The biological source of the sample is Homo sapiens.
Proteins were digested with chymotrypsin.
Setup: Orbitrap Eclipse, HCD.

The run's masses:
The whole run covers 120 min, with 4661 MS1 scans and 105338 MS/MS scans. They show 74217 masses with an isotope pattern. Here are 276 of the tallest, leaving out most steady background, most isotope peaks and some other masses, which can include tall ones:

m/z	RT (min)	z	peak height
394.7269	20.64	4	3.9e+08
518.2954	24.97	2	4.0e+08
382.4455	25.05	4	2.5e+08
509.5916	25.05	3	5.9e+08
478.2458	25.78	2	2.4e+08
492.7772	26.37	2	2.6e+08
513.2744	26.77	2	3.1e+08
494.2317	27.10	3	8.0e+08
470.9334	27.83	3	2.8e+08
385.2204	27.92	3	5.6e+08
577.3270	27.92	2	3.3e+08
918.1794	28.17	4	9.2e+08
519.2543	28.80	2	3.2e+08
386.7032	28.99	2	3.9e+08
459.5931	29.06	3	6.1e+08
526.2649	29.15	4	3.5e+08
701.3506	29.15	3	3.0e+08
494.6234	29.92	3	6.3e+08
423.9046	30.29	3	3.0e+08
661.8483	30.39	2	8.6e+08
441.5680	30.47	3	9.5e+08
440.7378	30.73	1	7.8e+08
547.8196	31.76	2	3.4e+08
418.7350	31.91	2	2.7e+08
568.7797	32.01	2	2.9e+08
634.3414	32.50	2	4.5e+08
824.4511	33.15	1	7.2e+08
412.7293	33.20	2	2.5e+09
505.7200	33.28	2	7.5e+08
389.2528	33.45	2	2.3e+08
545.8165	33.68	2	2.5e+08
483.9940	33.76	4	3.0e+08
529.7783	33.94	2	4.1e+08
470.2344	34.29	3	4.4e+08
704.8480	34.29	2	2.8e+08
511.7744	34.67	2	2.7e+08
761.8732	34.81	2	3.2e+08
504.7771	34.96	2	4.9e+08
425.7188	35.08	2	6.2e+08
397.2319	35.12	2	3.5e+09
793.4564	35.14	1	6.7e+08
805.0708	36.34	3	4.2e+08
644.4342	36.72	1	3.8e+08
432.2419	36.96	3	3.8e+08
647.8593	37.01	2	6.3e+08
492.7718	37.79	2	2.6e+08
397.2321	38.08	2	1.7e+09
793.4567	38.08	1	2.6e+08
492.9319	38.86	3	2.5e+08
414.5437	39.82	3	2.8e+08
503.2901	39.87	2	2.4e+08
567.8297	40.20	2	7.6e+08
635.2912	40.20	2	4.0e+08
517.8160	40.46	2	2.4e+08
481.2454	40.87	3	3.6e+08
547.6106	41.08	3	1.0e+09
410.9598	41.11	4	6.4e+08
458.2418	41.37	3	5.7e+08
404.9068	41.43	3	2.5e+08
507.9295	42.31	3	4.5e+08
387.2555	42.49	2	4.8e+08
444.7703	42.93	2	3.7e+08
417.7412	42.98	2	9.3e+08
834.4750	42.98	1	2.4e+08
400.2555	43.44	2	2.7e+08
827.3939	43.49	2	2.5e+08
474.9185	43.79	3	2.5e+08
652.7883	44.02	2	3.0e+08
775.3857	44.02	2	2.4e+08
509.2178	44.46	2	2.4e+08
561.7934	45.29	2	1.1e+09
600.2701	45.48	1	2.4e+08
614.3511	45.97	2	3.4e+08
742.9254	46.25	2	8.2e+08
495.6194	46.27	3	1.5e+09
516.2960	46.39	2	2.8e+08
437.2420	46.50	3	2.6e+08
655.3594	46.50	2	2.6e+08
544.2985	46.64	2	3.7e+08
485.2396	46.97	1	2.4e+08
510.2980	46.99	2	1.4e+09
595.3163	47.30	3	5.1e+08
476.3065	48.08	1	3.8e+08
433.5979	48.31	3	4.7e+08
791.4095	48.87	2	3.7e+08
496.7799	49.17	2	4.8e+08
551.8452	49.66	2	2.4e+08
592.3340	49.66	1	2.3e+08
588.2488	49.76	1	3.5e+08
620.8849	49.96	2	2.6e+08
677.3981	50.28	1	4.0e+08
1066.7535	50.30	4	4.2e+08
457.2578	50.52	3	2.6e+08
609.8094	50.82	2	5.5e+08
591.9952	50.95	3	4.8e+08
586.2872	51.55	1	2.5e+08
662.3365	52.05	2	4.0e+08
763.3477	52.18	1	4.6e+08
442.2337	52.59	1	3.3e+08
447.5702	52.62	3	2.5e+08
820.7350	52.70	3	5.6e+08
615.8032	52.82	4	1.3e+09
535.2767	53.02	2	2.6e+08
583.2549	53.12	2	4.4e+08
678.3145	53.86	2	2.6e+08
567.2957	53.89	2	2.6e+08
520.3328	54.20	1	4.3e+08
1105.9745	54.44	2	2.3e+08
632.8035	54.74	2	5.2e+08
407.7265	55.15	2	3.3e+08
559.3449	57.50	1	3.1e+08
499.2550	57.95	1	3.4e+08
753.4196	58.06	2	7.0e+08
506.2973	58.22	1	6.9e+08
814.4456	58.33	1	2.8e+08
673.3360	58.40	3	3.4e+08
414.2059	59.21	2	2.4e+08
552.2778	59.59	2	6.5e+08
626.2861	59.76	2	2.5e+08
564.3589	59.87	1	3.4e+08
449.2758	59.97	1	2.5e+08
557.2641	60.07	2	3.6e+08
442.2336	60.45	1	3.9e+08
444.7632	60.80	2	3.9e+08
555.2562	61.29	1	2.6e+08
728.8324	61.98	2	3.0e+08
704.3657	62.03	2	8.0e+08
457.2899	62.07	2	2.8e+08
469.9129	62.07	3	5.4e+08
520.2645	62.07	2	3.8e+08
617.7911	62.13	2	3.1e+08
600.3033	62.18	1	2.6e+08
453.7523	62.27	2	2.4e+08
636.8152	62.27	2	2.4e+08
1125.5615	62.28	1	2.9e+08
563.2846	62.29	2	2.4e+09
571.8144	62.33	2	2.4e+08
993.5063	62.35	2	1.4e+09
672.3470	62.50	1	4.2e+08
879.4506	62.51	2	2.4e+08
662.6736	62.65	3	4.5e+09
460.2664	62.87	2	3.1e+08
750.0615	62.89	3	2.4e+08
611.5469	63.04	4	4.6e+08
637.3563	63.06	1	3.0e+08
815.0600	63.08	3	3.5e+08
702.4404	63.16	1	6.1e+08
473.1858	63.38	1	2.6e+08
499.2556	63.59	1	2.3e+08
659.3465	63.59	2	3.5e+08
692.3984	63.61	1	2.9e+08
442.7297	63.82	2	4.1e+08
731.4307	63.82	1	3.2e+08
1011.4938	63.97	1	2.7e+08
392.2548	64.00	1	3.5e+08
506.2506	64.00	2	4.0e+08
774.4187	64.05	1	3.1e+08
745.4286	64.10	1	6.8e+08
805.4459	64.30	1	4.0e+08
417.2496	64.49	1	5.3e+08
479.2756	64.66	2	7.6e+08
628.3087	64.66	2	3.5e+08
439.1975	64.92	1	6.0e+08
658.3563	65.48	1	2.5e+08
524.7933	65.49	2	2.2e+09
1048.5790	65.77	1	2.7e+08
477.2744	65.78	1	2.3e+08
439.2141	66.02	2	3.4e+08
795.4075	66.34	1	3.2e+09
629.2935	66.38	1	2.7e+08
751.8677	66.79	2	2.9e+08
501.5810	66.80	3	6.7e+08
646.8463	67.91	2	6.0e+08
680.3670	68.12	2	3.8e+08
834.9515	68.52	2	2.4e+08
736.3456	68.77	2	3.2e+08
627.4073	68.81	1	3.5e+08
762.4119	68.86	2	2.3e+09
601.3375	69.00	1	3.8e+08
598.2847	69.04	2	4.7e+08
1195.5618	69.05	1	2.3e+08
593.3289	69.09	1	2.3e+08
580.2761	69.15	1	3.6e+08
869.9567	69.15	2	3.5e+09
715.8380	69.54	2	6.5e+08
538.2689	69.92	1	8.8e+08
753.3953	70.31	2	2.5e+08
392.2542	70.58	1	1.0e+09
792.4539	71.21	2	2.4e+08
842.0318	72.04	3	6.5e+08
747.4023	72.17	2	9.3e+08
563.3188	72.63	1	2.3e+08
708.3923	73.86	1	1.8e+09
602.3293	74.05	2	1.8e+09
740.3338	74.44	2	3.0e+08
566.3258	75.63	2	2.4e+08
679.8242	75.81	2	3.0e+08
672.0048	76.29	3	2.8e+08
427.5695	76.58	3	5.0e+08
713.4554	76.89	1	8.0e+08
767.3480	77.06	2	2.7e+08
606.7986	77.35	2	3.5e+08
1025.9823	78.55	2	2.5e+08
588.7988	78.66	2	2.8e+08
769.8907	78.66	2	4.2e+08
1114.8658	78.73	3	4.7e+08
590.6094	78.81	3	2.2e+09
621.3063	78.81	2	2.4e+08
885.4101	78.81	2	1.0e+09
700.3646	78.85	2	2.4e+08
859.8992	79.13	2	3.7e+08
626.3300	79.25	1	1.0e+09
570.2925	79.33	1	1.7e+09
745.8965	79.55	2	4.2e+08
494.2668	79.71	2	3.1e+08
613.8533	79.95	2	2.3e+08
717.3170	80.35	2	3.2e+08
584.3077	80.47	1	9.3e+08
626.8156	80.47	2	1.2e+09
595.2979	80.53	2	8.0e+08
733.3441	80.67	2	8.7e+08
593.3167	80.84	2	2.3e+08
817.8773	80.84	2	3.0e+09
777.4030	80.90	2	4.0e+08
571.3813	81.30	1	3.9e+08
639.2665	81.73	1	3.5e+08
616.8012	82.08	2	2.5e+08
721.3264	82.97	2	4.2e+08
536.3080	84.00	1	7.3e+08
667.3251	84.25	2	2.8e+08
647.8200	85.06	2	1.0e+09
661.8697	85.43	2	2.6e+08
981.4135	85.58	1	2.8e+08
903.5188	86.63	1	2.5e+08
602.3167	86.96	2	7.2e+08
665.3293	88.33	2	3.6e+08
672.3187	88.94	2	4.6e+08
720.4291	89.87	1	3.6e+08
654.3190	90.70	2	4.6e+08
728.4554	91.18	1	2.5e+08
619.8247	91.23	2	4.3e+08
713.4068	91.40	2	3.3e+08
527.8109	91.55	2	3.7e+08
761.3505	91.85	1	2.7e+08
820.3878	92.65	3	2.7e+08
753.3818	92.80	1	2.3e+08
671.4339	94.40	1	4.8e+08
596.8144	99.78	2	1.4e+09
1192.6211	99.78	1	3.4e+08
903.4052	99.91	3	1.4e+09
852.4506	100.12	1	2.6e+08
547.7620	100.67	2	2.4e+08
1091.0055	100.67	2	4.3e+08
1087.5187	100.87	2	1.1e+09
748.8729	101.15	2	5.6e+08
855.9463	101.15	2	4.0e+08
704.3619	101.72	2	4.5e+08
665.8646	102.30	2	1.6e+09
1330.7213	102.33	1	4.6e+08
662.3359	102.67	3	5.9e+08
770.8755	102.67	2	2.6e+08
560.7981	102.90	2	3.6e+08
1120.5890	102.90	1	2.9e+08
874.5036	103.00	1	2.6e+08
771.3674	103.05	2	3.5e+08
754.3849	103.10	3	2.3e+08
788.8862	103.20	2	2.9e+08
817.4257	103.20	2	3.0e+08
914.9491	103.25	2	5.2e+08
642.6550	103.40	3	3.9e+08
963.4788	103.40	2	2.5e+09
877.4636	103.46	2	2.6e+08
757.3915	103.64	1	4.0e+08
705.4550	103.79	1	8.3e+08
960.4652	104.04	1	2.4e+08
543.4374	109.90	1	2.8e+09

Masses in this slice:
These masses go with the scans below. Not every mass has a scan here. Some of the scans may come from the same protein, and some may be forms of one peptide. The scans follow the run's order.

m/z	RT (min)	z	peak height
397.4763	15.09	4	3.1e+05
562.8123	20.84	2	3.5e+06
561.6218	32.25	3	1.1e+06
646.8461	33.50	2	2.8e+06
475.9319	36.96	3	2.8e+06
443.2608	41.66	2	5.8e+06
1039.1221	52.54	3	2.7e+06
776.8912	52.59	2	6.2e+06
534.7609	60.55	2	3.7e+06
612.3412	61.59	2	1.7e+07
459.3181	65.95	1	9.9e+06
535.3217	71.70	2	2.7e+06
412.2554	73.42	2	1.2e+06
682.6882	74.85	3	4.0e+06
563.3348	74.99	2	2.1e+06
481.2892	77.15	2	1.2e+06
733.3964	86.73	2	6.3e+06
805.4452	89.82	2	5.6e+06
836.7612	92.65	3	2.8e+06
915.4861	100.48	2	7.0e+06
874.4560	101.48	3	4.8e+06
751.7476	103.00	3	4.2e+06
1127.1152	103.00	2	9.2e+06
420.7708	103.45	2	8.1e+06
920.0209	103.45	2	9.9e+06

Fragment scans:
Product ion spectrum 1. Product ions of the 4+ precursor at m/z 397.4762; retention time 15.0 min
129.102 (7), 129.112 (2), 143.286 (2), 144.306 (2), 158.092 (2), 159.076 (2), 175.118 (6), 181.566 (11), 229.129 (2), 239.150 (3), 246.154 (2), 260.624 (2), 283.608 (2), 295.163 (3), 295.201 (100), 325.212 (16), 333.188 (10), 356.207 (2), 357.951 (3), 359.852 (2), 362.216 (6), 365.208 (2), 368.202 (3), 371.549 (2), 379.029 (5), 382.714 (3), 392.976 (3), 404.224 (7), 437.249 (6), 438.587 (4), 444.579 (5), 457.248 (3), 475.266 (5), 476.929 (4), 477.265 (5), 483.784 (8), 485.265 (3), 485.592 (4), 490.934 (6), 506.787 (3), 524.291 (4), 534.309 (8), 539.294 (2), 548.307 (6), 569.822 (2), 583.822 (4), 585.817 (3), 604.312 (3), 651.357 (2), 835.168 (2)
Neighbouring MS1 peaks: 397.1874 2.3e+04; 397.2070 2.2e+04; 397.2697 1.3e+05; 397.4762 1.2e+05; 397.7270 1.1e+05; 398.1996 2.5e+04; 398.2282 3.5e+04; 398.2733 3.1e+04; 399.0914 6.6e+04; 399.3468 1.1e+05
Ions assigned:
ion	m/z
y3	333.188
b9-NH3 2+	483.784
y4	404.224
b10-NH3 2+	548.307
y8 2+	437.249
y1	175.118
y13 3+	444.579
y5	475.266
b11-NH3 2+	583.822
b5	457.248
p-H2O 4+	392.976
y11-NH3 2+	585.817
y9-NH3 2+	506.787
b2-NH3	239.150
y6	604.312
y2	246.154
b5 2+	229.129
y1-NH3	158.092
b10 3+	371.549
immonium R	129.112
Call: VRGSGTRLREAASAR (firm, 99%)

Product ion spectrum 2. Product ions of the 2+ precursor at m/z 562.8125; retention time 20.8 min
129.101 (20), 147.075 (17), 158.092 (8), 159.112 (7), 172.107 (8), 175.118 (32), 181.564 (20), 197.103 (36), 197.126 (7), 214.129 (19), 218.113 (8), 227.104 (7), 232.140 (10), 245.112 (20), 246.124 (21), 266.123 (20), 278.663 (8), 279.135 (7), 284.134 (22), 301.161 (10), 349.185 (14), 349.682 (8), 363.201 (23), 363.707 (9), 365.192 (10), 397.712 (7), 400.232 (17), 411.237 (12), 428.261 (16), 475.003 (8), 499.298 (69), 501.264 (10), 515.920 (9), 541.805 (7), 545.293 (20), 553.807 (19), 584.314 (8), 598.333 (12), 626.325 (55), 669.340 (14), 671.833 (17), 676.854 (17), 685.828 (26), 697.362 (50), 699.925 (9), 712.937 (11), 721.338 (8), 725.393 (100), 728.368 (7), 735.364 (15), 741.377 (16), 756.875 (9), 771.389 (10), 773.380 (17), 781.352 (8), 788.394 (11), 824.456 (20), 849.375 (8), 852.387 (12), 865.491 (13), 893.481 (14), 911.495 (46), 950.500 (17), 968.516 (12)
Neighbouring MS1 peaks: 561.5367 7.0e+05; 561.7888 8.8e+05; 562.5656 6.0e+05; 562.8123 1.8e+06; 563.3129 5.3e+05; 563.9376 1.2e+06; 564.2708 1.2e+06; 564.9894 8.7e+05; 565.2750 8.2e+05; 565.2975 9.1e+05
Ions assigned:
ion	m/z
y7	725.393
y5	499.298
b6	626.325
b7	697.362
y9	911.495
b2-NH3	197.103
y1	175.118
y7 2+	363.201
b3-NH3	284.134
y8	824.456
b2	214.129
p-H2O 2+	553.807
b10	950.500
b4	400.232
y4	428.261
b9	893.481
b7 2+	349.185
a9	865.491
y4-NH3	411.237
a6	598.333
b3	301.161
y2	232.140
y1-NH3	158.092
int(VP)	197.126
int(PE)	227.104
b8 2+	397.712
Call: GRSVPEAPVGR (firm, 99%)

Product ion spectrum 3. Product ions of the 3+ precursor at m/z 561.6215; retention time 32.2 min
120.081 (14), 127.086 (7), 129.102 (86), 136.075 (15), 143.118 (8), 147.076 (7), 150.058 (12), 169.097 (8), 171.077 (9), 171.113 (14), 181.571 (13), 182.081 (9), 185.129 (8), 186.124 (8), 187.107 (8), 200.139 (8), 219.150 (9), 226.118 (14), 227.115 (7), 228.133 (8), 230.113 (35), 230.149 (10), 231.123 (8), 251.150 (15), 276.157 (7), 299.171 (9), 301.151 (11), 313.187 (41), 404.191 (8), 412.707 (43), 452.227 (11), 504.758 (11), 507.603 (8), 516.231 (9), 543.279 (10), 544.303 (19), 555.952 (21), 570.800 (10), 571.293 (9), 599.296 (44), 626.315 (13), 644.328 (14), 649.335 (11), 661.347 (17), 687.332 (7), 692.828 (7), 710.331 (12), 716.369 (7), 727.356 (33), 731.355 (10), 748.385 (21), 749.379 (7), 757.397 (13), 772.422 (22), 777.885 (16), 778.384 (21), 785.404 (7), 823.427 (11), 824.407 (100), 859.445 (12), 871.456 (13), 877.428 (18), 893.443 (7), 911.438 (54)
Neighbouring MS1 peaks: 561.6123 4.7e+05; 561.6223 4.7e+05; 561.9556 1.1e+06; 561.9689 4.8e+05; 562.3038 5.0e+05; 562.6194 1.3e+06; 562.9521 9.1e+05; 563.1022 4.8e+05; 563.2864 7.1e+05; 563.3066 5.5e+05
Ions assigned:
ion	m/z
y6	824.407
y7	911.438
y4	599.296
y6 2+	412.707
int(KSP)	313.187
y5	727.356
b7	772.422
y13 2+ isotope	778.384
p-NH3 3+	555.952
y13 2+	777.885
immonium Y	136.075
immonium F	120.081
b6	644.328
int(PQ)	226.118
int(GL)	171.113
b6-H2O	626.315
y5-NH3	710.331
b8	859.445
y3	452.227
b5	543.279
y9 2+	570.800
int(TK)	230.149
y1	182.081
int(GL-CO)	143.118
y6-NH3 2+	404.191
b2	186.124
b2-NH3	169.097
y12 2+	749.379
y11 2+	692.828
Call: KGLEDTKSPQFNRY (firm, 99%)

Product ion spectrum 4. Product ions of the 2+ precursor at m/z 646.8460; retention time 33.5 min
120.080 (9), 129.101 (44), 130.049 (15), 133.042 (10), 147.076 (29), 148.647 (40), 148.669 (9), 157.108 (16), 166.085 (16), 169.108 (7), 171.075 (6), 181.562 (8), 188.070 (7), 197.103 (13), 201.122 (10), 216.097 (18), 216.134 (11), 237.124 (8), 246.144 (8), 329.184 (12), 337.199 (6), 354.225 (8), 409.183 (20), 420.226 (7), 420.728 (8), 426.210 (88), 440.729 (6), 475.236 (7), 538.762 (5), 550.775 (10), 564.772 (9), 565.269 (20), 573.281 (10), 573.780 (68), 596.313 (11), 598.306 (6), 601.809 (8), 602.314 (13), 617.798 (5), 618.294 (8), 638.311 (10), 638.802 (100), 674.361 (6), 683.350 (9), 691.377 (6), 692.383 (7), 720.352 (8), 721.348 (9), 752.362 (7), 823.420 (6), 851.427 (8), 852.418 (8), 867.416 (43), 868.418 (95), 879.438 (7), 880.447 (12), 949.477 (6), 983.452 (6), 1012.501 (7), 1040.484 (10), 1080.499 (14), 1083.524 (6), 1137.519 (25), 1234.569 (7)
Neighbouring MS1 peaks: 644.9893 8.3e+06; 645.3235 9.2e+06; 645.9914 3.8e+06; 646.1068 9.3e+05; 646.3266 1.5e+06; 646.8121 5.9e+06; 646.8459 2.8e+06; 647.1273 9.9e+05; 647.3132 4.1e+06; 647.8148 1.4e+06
Ions assigned:
ion	m/z
y1	147.076
b2	216.097
y1-NH3	130.049
y6	602.314
b3	329.184
y11 2+	596.313
y2	246.144
b6	691.377
b6-NH3	674.361
Call: TNLAKYPASTVQ (fair, 70%); alternatively other (speculative, 30%)

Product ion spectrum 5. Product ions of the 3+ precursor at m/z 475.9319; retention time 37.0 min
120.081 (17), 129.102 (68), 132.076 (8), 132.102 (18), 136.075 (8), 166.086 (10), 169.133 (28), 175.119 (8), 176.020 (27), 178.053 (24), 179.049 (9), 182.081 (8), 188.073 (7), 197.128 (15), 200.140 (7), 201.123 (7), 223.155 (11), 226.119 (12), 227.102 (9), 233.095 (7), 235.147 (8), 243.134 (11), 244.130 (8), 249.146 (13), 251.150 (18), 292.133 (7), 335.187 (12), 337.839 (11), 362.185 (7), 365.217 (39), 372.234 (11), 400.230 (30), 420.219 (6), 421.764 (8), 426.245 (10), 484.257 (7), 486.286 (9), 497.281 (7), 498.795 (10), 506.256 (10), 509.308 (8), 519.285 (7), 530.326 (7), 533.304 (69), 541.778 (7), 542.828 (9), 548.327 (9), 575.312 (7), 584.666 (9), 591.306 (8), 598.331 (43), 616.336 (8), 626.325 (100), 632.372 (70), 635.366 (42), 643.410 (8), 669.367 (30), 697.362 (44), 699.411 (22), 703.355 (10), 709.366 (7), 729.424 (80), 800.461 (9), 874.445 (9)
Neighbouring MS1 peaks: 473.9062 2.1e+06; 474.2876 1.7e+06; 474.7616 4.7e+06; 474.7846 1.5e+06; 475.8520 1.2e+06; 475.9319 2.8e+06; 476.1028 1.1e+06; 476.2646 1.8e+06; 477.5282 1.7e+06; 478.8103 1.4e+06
Relative to scan 2, this peptide measures about 301.16 Da heavier. Shared peaks include that scan's b4, b6 and b7. Moved by the same mass: that scan's y2 to 533.304 (y5 here), y4 to 729.424 (y7 here), y5 to 800.461 (y8 here).
Ions assigned:
ion	m/z
b6	626.325
y7	729.424
y6	632.372
y5	533.304
b7	697.362
a6	598.331
y7 2+	365.217
b4	400.230
a7	669.367
int(VP-CO)	169.133
y1	132.102
int(VP)	197.128
b5 2+	249.146
a4	372.234
int(PE)	227.102
y8	800.461
b5	497.281
Call: GRSVPEAPVGRSTL (firm, 99%)

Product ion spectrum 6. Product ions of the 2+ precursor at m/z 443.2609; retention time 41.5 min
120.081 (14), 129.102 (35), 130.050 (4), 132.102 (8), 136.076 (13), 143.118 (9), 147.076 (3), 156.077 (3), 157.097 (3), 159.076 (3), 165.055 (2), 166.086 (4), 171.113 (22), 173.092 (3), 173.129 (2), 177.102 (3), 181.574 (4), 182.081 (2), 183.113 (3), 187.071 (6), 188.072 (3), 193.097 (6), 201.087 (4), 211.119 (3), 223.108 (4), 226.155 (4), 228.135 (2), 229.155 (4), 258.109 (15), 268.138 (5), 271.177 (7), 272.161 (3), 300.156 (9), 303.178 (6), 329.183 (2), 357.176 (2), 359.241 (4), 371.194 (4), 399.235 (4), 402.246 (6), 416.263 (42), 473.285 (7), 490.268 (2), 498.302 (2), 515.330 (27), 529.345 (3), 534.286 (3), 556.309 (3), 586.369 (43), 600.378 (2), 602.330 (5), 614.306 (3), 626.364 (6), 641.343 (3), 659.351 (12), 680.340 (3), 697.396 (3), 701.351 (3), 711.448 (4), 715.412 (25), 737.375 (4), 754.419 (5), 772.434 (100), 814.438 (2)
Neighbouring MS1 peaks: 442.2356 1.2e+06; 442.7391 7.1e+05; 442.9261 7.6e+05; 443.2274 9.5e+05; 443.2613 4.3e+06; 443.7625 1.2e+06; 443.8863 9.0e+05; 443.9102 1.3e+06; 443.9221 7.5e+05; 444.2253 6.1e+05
Ions assigned:
ion	m/z
y8	772.434
y6	586.369
y4	416.263
int(VG-CO)	129.102
y5	515.330
y7	715.412
b2	171.113
int(GEA)	258.109
a2	143.118
b3	300.156
y1	132.102
y2-NH3	271.177
int(GE)	187.071
b8	754.419
b4	371.194
int(EA)	201.087
y3	359.241
y4-NH3	399.235
a3	272.161
int(GE-CO)	159.076
int(VG)	157.097
int(EA-CO)	173.092
y7-H2O	697.396
int(AVG)	228.135
int(GEAV)	357.176
y5-NH3	498.302
Call: IGEAVGARL (firm, 99%)

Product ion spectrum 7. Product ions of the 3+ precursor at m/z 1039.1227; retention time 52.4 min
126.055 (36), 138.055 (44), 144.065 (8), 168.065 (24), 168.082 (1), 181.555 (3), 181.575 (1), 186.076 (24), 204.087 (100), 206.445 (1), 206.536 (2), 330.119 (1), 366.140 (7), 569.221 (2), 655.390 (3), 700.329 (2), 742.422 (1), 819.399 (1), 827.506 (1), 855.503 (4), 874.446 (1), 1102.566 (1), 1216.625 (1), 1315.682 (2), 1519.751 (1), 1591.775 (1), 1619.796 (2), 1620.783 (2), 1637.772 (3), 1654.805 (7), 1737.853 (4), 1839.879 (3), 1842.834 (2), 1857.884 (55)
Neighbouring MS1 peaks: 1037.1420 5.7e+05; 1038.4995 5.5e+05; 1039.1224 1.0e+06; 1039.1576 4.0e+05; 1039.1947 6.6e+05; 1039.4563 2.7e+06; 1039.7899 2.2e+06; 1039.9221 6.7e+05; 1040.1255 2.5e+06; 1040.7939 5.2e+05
Ions assigned: no assignments
Call: not identified

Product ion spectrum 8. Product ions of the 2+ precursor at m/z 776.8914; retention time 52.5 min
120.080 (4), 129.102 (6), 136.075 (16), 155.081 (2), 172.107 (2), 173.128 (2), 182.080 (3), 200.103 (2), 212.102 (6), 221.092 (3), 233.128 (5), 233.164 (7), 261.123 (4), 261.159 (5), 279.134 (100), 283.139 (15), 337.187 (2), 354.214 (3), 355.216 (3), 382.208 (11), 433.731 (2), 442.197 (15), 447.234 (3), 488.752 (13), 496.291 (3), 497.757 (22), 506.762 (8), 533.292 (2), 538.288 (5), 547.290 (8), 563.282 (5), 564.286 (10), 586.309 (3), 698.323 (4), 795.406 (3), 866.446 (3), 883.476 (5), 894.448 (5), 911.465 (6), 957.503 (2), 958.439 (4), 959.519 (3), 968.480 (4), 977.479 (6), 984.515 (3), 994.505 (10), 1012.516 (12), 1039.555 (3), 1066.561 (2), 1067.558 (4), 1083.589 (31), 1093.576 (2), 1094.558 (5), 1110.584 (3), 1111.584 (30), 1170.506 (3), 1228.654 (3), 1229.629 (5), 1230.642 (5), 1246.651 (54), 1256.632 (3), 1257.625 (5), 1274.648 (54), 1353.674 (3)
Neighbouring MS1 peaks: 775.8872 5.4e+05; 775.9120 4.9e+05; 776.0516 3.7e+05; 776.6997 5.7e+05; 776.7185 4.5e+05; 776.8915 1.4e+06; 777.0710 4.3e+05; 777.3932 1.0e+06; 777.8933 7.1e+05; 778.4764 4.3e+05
Ions assigned:
ion	m/z
y2	279.134
a13	1246.651
b13	1274.648
a12	1083.589
b12	1111.584
b11-H2O 2+	497.757
immonium Y	136.075
y3	442.197
b11	1012.516
b11-H2O	994.505
b12-H2O 2+	547.290
b11 2+	506.762
b10	911.465
b13-NH3	1257.625
a10	883.476
b10-NH3	894.448
b12-NH3	1094.558
y2-H2O	261.123
b8-NH3	698.323
b13-H2O	1256.632
y1	182.080
y13	1353.674
a11	984.515
b10-H2O 2+	447.234
b2	200.103
int(GP)	155.081
a2	172.107
b12-H2O	1093.576
Call: QAGSARSGPVTVYPY (good, 90%)

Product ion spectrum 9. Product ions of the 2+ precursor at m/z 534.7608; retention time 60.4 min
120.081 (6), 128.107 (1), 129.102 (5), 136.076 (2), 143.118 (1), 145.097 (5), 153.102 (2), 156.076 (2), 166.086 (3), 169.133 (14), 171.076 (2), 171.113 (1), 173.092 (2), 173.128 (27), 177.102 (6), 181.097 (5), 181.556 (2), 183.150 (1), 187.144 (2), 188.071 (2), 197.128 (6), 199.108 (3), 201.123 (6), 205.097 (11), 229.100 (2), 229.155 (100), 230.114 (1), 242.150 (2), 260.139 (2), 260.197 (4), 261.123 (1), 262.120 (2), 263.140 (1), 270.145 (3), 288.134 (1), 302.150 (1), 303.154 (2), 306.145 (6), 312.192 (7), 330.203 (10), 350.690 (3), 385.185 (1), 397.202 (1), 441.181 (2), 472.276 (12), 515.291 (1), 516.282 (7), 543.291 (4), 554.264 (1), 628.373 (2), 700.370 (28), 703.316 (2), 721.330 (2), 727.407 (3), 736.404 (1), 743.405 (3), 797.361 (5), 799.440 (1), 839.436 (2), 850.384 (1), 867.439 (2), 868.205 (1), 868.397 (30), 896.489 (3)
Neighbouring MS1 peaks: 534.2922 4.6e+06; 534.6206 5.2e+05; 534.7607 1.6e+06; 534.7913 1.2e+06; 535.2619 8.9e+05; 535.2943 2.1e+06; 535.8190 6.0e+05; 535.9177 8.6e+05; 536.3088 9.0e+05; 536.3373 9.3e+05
Ions assigned:
ion	m/z
y7	868.397
a2	173.128
immonium F	120.081
b2	201.123
y6	797.361
b7	743.405
y1	166.086
b6	628.373
b5	515.291
y7-H2O	850.384
Call: SIASRIDC[+57.0215]F (firm, 99%)

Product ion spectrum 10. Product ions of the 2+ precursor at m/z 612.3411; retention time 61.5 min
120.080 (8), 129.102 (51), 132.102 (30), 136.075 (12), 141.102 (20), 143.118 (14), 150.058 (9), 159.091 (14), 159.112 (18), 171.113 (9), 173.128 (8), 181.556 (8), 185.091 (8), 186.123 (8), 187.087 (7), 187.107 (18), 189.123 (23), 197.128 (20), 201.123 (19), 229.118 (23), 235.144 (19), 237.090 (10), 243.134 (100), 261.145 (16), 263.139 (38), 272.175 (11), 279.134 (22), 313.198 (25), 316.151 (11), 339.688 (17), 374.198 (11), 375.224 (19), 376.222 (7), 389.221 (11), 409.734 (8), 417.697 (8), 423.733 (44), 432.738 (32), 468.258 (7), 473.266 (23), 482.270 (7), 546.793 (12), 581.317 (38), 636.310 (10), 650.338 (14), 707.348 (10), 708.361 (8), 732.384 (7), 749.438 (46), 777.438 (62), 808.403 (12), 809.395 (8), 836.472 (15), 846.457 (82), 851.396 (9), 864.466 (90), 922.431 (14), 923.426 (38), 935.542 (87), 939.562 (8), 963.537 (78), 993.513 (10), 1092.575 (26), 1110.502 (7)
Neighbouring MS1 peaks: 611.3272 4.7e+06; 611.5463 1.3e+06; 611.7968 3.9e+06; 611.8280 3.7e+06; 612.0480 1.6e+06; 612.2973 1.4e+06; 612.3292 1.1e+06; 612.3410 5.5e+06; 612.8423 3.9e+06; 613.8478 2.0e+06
Ions assigned:
ion	m/z
y2-H2O	243.134
b10	864.466
a11	935.542
b10-H2O	846.457
b11	963.537
b9	777.438
a2	129.102
a9	749.438
b10-H2O 2+	423.733
b7	581.317
b10 2+	432.738
y1	132.102
b12	1092.575
b3	313.198
b11-H2O 2+	473.266
int(VE)	229.118
int(PV)	197.128
int(VE-CO)	201.123
int(VS)	187.107
int(VS-CO)	159.112
b8 2+	339.688
y2	261.145
a10	836.472
b12 2+	546.793
b9 2+	389.221
int(SVE)	316.151
b11 2+	482.270
Call: GVRPGGGPVSVEL (firm, 99%)

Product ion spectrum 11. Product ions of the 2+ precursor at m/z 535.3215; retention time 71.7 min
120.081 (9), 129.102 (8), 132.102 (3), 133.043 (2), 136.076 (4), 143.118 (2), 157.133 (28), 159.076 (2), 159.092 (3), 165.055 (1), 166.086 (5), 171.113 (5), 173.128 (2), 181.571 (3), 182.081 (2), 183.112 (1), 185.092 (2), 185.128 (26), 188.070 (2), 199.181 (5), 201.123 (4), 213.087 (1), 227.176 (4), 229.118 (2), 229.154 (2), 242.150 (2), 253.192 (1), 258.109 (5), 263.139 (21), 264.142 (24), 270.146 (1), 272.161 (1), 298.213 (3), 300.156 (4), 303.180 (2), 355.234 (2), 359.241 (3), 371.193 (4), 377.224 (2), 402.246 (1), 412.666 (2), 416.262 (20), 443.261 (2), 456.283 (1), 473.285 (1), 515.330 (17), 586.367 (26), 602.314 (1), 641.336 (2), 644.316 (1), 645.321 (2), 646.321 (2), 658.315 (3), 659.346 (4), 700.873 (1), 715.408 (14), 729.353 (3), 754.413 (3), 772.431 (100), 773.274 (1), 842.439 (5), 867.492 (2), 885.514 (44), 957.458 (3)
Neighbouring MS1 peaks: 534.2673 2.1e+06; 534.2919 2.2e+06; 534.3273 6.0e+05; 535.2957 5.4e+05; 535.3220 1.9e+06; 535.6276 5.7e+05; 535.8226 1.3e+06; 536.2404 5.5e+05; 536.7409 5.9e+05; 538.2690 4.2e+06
Relative to scan 6, this peptide measures about 184.12 Da heavier. Shared peaks include that scan's y1, y3, y4, y5, y6, y7 and y8. Shifted by that mass: that scan's b2 to 355.234 (b4 here).
Ions assigned:
ion	m/z
y8	772.431
y9	885.514
a2	157.133
b2	185.128
y6	586.367
y4	416.262
y5	515.330
y7	715.408
int(IG)	171.113
int(GEA)	258.109
int(LI-CO)	199.181
int(IGEA)	371.193
int(IGE)	300.156
int(LI)	227.176
b3	298.213
y3	359.241
y1	132.102
y8-H2O	754.413
y9 2+	443.261
b4	355.234
int(IG-CO)	143.118
Call: ALIGEAVGARL (firm, 99%)

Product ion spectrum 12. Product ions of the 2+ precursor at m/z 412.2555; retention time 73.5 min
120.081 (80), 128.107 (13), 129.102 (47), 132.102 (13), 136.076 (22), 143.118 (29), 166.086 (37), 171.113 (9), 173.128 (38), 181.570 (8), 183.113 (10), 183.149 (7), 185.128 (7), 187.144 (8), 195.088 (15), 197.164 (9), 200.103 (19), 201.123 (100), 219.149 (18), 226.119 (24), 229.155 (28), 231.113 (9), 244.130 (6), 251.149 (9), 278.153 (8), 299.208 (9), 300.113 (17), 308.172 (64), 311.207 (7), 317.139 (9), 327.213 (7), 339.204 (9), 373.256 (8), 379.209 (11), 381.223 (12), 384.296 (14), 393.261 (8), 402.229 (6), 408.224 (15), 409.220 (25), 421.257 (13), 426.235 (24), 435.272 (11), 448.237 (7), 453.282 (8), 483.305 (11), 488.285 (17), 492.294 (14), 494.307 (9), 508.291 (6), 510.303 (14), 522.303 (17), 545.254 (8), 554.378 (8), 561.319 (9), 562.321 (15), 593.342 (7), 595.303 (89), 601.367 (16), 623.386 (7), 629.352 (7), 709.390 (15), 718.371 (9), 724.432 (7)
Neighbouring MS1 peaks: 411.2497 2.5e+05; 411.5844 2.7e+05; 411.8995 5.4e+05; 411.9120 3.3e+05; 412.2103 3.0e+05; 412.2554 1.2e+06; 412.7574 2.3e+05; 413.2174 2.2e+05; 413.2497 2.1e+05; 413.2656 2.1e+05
Ions assigned:
ion	m/z
b2	201.123
a2	173.128
y5	510.303
y1	132.102
y4-H2O	435.272
b2-H2O	183.113
y4	453.282
y7	724.432
y2-H2O	185.128
y6	623.386
b5	508.291
Call: VTIGHIAL (good, 95%)

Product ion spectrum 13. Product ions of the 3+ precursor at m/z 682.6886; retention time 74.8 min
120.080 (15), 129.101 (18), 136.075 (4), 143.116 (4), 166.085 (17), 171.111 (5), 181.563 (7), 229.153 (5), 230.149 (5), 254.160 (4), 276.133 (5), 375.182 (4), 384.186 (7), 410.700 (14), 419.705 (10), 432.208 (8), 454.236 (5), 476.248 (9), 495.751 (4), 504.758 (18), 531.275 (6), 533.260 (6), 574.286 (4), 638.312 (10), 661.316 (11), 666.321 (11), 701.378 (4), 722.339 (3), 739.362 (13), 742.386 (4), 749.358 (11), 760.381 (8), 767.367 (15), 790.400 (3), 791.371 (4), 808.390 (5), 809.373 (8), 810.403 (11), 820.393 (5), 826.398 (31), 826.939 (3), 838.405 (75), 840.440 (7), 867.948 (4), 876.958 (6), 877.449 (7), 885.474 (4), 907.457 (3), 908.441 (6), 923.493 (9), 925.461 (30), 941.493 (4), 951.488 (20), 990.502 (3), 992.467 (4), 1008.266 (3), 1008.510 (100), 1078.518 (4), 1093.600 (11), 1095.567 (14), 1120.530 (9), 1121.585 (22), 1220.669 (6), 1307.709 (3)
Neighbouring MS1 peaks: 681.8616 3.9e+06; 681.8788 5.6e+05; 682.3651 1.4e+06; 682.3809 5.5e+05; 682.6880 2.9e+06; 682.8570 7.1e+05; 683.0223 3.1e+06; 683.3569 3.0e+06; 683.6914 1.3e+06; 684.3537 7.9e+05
Ions assigned:
ion	m/z
b10	1008.510
b8	838.405
y7	826.398
y8	925.461
b11	1121.585
b9	951.488
b10 2+	504.758
y1	166.085
b7	767.367
immonium F	120.080
b8-H2O 2+	410.700
y10	1095.567
y6	739.362
a8	810.403
b6	666.321
b7-H2O	749.358
a11	1093.600
y5	638.312
b8 2+	419.705
b9 2+	476.248
a9	923.493
int(STKD)	432.208
y7-NH3	809.373
b7 2+	384.186
y8-NH3	908.441
b12	1220.669
b17 2+	876.958
int(TK)	230.149
b4	454.236
y7-H2O	808.390
b8-H2O	820.393
y2-H2O	276.133
int(LG)	171.111
b17-H2O 2+	867.948
b7-H2O 2+	375.182
int(LG-CO)	143.116
b2	254.160
b10-H2O 2+	495.751
b10-H2O	990.502
y6-NH3	722.339
y8-H2O	907.457
Call: RPEAPDTALGIVSTKDTQF (firm, 99%)

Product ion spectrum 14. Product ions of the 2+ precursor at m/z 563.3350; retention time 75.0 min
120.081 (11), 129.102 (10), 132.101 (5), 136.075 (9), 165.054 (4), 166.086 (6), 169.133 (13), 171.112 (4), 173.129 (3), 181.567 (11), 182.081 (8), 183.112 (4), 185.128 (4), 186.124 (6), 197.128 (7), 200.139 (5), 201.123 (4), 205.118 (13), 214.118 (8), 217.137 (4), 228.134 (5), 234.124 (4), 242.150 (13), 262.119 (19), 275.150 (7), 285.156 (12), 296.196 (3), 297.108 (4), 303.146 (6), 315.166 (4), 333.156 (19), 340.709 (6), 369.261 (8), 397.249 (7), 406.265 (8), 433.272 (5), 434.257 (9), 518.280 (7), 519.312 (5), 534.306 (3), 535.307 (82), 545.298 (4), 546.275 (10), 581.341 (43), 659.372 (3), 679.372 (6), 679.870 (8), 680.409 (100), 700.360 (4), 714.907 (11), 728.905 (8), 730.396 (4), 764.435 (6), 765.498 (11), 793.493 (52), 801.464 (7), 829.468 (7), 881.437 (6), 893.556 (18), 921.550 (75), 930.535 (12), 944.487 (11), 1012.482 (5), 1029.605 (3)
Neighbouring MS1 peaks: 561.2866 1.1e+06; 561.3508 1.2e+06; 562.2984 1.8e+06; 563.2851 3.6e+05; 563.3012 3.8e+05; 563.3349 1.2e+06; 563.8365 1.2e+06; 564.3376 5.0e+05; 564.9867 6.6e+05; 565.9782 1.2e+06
Ions assigned:
ion	m/z
b6	680.409
b8	921.550
b7	793.493
b5	581.341
a8	893.556
y2	205.118
a7	765.498
b3	369.261
b7 2+	397.249
b6 2+	340.709
y3-H2O	315.166
Call: RVLPDVLQVS (firm, 99%)

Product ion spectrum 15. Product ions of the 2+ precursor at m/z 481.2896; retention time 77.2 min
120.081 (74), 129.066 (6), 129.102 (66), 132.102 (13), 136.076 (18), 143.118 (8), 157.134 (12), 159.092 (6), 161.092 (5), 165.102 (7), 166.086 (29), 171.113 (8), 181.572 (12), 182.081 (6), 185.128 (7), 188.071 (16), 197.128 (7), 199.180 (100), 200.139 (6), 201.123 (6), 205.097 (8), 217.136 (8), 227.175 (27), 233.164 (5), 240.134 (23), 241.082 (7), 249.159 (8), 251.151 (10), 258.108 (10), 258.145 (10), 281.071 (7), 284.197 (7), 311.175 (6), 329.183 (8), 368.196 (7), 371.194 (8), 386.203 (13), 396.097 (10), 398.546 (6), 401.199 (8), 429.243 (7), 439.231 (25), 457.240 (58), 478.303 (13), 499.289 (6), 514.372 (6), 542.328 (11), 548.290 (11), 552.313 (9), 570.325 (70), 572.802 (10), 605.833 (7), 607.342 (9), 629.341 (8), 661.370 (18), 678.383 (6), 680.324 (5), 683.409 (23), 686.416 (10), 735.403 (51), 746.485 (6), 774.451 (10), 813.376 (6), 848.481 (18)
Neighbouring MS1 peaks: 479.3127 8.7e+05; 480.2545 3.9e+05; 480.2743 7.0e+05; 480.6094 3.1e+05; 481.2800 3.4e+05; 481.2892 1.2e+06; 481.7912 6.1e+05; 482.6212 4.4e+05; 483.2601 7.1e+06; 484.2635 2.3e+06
Ions assigned:
ion	m/z
a2	199.180
immonium F	120.081
y7	735.403
y1	166.086
b2	227.175
b7	683.409
y8	848.481
int(GAEK)	386.203
y4	478.303
int(GAE)	258.108
y5	607.342
int(AEK)	329.183
int(LGAE)	371.194
b3	284.197
y6	678.383
Call: ILGAEKALF (firm, 99%)

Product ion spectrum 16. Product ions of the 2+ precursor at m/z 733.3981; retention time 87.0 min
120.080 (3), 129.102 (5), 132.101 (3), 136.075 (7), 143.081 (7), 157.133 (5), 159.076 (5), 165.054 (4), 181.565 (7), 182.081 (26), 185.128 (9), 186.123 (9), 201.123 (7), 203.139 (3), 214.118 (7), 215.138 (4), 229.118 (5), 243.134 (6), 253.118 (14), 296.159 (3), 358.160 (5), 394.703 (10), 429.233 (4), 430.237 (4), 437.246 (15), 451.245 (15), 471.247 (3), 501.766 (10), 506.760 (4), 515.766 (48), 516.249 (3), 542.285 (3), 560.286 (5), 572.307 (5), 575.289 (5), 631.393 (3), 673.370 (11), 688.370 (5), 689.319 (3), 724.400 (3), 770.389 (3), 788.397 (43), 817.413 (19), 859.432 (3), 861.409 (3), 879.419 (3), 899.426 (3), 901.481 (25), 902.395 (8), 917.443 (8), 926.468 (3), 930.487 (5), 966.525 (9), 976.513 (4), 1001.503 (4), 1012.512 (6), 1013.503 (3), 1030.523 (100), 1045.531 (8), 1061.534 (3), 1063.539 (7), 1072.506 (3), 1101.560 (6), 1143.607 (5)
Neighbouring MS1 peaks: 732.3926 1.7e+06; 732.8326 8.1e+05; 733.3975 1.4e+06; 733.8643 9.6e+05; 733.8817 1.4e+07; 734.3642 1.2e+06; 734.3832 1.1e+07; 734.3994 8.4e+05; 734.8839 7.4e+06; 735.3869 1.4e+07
Ions assigned:
ion	m/z
b2	185.128
b10-H2O	1045.531
b10	1063.539
a2	157.133
b9	976.513
p-H2O 2+	724.400
y2	203.139
b6	631.393
y1	132.101
Call: IAPVHIDTESISAL (good, 85%); alternatively other (speculative, 15%)

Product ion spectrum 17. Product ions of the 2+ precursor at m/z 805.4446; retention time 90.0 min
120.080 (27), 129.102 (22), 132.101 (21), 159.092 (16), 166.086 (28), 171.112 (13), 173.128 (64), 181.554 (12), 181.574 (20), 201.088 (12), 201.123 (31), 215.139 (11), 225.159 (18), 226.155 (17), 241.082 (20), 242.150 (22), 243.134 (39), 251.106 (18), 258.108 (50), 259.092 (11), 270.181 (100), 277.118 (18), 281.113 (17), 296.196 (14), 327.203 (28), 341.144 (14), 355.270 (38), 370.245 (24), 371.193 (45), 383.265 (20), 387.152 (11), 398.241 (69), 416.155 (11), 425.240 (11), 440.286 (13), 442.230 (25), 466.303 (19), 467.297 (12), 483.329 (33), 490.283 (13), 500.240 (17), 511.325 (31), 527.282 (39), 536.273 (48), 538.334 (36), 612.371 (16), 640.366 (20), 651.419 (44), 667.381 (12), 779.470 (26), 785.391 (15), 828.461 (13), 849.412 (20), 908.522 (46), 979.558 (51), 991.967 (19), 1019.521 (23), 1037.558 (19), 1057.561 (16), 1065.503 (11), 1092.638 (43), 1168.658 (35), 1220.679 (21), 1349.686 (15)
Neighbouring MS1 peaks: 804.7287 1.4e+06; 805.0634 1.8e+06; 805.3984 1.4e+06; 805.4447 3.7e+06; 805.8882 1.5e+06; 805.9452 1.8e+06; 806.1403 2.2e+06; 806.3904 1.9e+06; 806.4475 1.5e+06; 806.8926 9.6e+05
Ions assigned:
ion	m/z
b3	270.181
b11	979.558
b10	908.522
int(IQE)	371.193
b12	1092.638
y2-H2O	243.134
int(PKIGAA)	538.334
y11	1168.658
b4	327.203
b5	442.230
int(KIGA)	370.245
int(IGA)	242.150
y1	132.101
y4-H2O	500.240
b11 2+	490.283
b2	171.112
int(PKIGA)	467.297
b7	667.381
int(QEE)	387.152
Call: LGVGDPKIGAAIQEEL (firm, 99%)

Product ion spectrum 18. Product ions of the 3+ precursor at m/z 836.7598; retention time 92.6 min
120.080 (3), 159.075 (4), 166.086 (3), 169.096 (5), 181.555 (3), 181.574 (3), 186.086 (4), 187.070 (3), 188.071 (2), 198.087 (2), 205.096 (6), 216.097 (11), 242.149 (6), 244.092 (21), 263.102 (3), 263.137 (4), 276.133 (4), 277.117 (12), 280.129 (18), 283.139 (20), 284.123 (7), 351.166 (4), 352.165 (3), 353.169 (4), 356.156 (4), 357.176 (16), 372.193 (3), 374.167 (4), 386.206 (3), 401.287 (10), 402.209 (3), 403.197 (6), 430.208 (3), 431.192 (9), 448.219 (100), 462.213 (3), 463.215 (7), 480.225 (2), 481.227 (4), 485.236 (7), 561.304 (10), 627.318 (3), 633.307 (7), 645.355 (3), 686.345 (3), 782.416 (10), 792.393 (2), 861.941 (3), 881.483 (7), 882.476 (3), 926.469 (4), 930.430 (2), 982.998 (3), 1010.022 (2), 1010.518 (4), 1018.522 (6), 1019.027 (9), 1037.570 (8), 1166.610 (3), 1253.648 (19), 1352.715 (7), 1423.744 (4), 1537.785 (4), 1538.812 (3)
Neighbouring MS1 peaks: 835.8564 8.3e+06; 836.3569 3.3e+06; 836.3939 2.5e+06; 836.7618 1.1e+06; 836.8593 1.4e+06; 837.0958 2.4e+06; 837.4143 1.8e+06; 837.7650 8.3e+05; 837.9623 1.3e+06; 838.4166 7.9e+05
Ions assigned:
ion	m/z
y11	1253.648
int(LEN)	357.176
y6	782.416
y3	401.287
y19 2+ isotope	1019.027
y9	1037.570
y7	881.483
y12	1352.715
y19 2+	1018.522
b4-H2O	356.156
y13	1423.744
b4	374.167
b2	159.075
y19-NH3 2+ isotope	1010.518
y17 2+	926.469
y14	1537.785
y11 2+	627.318
y5	645.355
y16 2+	861.941
y18 2+	982.998
y10	1166.610
y19-NH3 2+	1010.022
Call: ASSQVALENANAVSEGVVHEDLRL (firm, 99%)

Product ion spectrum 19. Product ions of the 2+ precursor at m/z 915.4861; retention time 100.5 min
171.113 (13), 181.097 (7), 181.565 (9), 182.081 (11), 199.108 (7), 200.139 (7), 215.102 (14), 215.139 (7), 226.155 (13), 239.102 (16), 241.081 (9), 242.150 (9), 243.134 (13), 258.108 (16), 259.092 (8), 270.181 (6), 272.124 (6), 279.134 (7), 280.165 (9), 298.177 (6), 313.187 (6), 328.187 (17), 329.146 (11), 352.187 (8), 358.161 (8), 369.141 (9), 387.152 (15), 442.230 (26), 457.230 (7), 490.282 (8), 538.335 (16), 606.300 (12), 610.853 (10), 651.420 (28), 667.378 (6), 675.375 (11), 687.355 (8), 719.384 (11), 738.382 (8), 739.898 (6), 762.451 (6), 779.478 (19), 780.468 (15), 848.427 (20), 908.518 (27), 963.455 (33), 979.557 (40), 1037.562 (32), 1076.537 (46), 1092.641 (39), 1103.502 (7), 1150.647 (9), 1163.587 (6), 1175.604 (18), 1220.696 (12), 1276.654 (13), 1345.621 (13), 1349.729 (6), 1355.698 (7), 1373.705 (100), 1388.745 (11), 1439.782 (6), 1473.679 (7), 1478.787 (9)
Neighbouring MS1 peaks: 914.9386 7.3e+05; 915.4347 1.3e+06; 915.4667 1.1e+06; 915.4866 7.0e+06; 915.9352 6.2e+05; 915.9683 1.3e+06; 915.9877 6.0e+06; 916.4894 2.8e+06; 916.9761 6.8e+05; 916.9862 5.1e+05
Relative to scan 17, the neutral mass is about 220.08 Da heavier. The peaks in common include that scan's b2, b3, b5, b7, b10, b11, b11 2+ and b12. Moved by the same mass: that scan's y1 to 352.187 (y3 here), y11 to 1388.745 (y13 here).
Ions assigned:
ion	m/z
b11	979.557
b12	1092.641
b10	908.518
b5	442.230
int(PKIGAA)	538.335
y2	239.102
int(QEE)	387.152
b8	780.468
b2	171.113
b13	1220.696
y1	182.081
b14 2+	675.375
int(GVGD)	329.146
y13	1388.745
b13 2+	610.853
b15	1478.787
int(IGA)	242.150
int(QEE-H2O)	369.141
b11 2+	490.282
y3	352.187
b15 2+	739.898
int(AIQ)	313.187
b7	667.378
b3	270.181
y11	1163.587
int(VGD)	272.124
b14	1349.729
b8-H2O	762.451
Call: LGVGDPKIGAAIQEELGY (firm, 99%)
Likely co-fragmented peptide: VDLEPTVIDEIRNGPY (2+, m/z 915.47): b2 215.102, y2 279.134, b3 328.187, b4 457.230, y5 606.300, y6 719.384, y7 848.427, y8 963.455, y9 1076.537, y10 1175.604, y11 1276.654, y12 1373.705

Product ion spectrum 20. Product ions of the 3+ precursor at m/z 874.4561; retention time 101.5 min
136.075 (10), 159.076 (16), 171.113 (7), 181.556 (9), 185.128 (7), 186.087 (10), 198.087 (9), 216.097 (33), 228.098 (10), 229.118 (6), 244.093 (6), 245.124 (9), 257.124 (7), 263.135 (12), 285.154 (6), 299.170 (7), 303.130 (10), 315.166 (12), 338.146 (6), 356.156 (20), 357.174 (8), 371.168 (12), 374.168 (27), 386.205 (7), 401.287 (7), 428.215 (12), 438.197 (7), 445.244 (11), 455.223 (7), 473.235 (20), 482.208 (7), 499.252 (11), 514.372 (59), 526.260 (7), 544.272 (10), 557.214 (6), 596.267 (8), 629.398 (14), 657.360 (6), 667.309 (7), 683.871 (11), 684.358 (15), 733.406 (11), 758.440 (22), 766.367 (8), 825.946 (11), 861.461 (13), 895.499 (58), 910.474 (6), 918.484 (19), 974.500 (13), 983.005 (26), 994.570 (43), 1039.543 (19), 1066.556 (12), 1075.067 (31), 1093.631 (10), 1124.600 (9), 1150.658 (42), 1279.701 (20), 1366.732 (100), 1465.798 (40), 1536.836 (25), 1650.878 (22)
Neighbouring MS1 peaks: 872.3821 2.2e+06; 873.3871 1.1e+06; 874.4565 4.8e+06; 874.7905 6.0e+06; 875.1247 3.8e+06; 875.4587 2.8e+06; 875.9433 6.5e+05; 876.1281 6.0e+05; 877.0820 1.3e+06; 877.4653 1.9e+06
Against scan 18, the neutral mass is about 113.09 Da heavier. Recurring here: scan 18's b2 and b4. Moved by the same mass: that scan's y3 to 514.372 (y4 here), y5 to 758.440 (y6 here), y6 to 895.499 (y7 here), y7 to 994.570 (y8 here), y9 to 1150.658 (y10 here).
Ions assigned:
ion	m/z
y12	1366.732
y4	514.372
y7	895.499
y8	994.570
y10	1150.658
y13	1465.798
int(SQ)	216.097
y20 2+	1075.067
b4	374.168
y18 2+	983.005
y14	1536.836
y6	758.440
y15	1650.878
y11	1279.701
b4-H2O	356.156
b5	473.235
y17 2+	918.484
y19 2+	1039.543
b2	159.076
y5	629.398
y16 2+	861.461
y18-NH3 2+	974.500
y20-NH3 2+	1066.556
int(SQV)	315.166
int(ALEN)	428.215
int(NANA)	371.168
y15 2+	825.946
y12 2+	683.871
a5	445.244
y13 2+	733.406
b3-H2O	228.098
b6	544.272
int(NA)	186.087
y9	1093.631
int(SSQ)	303.130
int(SQ-H2O)	198.087
y21 2+	1124.600
int(VA)	171.113
int(QVA)	299.170
int(SQVA)	386.205
y3	401.287
b6-H2O	526.260
int(AL)	185.128
b5-H2O	455.223
int(ANA)	257.124
int(DL)	229.118
int(EN)	244.093
b7	657.360
int(NAV)	285.154
Call: ASSQVALENANAVSEGVVHEDLRLL (firm, 99%)

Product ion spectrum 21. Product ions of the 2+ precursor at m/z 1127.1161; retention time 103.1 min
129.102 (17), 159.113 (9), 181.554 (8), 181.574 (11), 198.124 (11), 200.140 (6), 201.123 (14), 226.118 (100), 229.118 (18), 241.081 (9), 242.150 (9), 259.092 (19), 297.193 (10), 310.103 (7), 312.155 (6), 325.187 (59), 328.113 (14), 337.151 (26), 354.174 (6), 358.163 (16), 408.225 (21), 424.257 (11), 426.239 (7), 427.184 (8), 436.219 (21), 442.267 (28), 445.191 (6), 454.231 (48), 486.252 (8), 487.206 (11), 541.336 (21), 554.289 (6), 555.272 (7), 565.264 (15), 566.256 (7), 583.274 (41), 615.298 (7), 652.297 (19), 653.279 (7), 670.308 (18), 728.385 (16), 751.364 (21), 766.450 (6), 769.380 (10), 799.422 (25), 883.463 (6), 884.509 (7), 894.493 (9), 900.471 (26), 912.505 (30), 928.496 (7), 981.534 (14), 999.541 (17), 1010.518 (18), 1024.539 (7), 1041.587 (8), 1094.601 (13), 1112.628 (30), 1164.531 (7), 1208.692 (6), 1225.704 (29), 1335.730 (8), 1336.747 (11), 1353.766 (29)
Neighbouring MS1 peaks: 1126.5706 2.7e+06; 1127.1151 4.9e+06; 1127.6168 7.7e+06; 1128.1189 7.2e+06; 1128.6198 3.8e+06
Ions assigned:
ion	m/z
int(PQV)	325.187
int(PQVE)	454.231
int(PQVEE)	583.274
b8	912.505
b10	1112.628
b12	1353.766
b11	1225.704
b4	442.267
y8	900.471
b7	799.422
b5	541.336
y9-H2O	1010.518
int(PQVEES)	670.308
b9	999.541
int(EVE)	358.163
b9-H2O	981.534
int(EVEE)	487.206
b12-NH3	1336.747
b4-H2O	424.257
b8-H2O	894.493
a8	884.509
int(VEES)	445.191
Call: ALKEVEEISLLQPQVEESVL (good, 90%)

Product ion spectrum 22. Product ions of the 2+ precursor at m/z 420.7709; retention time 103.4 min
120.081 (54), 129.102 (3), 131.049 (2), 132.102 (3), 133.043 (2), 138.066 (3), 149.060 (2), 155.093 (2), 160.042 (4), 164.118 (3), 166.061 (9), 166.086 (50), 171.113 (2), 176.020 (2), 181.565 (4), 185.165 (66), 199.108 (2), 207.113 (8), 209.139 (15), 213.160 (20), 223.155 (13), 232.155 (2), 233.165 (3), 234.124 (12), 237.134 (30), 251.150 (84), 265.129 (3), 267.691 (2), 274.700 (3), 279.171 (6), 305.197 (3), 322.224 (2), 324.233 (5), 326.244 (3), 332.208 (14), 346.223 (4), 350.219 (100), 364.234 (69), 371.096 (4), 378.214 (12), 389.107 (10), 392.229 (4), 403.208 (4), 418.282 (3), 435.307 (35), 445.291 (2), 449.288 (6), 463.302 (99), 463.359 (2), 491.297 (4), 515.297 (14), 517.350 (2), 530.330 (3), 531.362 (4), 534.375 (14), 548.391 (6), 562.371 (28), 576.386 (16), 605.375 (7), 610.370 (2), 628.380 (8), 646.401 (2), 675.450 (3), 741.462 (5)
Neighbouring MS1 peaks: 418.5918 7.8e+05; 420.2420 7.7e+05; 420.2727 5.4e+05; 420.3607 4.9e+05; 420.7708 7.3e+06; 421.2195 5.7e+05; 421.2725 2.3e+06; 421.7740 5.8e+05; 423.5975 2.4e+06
Ions assigned:
ion	m/z
int(LHV)	350.219
b4	463.302
int(LLH)	364.234
a2	185.165
immonium F	120.081
y1	166.086
a4	435.307
b5	562.371
b2	213.160
y4	515.297
a5	534.375
y5	628.380
y2	279.171
y6	741.462
b6	675.450
b3	326.244
b4 2+	232.155
b4-H2O	445.291
Call: VLLHVLF (firm, 99%)

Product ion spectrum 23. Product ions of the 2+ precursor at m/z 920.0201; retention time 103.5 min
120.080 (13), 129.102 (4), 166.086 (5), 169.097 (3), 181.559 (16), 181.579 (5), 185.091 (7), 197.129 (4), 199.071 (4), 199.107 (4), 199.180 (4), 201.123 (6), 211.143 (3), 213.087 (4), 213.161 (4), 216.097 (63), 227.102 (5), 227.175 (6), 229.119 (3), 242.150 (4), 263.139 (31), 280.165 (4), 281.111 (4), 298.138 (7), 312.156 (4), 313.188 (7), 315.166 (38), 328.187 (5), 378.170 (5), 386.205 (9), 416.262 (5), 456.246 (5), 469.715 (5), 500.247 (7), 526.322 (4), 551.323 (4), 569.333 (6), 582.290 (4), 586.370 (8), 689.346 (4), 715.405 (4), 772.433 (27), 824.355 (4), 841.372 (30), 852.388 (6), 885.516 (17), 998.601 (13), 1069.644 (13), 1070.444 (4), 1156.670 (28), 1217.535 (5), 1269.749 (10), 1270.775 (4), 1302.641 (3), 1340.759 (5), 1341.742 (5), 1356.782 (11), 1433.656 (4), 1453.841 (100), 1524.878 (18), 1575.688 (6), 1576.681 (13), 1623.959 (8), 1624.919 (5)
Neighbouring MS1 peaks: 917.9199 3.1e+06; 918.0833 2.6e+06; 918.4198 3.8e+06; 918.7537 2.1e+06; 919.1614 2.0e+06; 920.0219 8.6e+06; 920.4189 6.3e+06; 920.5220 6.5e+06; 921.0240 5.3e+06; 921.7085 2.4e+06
Compared with scan 11, the neutral mass is about 769.40 Da heavier. The peaks in common include scan 11's y4, y6, y7, y8 and y9.
Ions assigned:
ion	m/z
y15	1453.841
b2	216.097
b3	315.166
y12	1156.670
y8	772.433
y16	1524.878
y9	885.516
y10	998.601
y11	1069.644
y14	1356.782
y13	1269.749
b4	386.205
y6	586.370
y17	1623.959
b3-NH3	298.138
int(PS)	185.091
int(LI)	227.175
int(SL)	201.123
int(PSLSAL)	569.333
y4	416.262
int(PSLSA)	456.246
int(LI-CO)	199.180
y7	715.405
b2-NH3	199.071
y11-H2O 2+	526.322
int(AP)	169.097
Call: SQVAPSLSALIGEAVGARL (firm, 99%)

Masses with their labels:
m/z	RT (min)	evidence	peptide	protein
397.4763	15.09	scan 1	VRGSGTRLREAASAR	IGSF8
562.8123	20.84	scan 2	GRSVPEAPVGR	IGSF8
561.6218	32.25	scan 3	KGLEDTKSPQFNRY	PDS5B (or a close relative)
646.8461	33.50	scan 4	TNLAKYPASTVQ (uncertain)	NOP56, if the peptide is right
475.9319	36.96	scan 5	GRSVPEAPVGRSTL	IGSF8
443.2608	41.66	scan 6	IGEAVGARL	NOP56
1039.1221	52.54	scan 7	no label	-
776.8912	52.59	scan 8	QAGSARSGPVTVYPY	IGSF8
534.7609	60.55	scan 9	SIASRIDC[+57.0215]F	NOP56
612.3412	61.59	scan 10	GVRPGGGPVSVEL	IGSF8
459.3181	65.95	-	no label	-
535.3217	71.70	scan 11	ALIGEAVGARL	NOP56
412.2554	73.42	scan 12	VTIGHIAL	PDS5B
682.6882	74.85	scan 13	RPEAPDTALGIVSTKDTQF	IGSF8
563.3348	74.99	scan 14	RVLPDVLQVS	IGSF8
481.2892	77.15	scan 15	ILGAEKALF	NOP56 (or a close relative)
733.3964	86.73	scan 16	IAPVHIDTESISAL	PDS5B
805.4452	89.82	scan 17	LGVGDPKIGAAIQEEL	NOP56
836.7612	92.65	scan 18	ASSQVALENANAVSEGVVHEDLRL	NOP56
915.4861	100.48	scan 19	LGVGDPKIGAAIQEELGY	NOP56
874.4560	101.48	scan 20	ASSQVALENANAVSEGVVHEDLRLL	NOP56
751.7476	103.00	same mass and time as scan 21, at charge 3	ALKEVEEISLLQPQVEESVL	NOP56
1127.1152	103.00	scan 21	ALKEVEEISLLQPQVEESVL	NOP56
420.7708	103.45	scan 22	VLLHVLF	NOP56
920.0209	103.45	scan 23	SQVAPSLSALIGEAVGARL	NOP56

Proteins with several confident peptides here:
- Scans 1, 2, 5, 8, 10, 13 and 14: 7 peptides of Immunoglobulin superfamily member 8 (IGSF8, Q969P0). These scans cover residues 68-86, 147-156, 203-216, 412-426, 509-521 and 559-573 of its 613 residues.
- Scans 3, 12 and 16: 3 peptides of Sister chromatid cohesion protein PDS5 homolog B (PDS5B, Q9NTI5). These scans cover residues 115-128, 608-621 and 768-775 of its 1447 residues. 1 of the peptides could also come from a close relative.
- Scans 6, 9, 11, 15, 17, 18, 19, 20, 21, 22 and 23: 11 peptides of Nucleolar protein 56 (NOP56, O00567). These scans cover residues 2-8, 18-37, 55-79, 93-110, 290-308, 328-336 and 377-385 of its 594 residues. 1 of the peptides could also come from a close relative. Scan 4 may belong here too.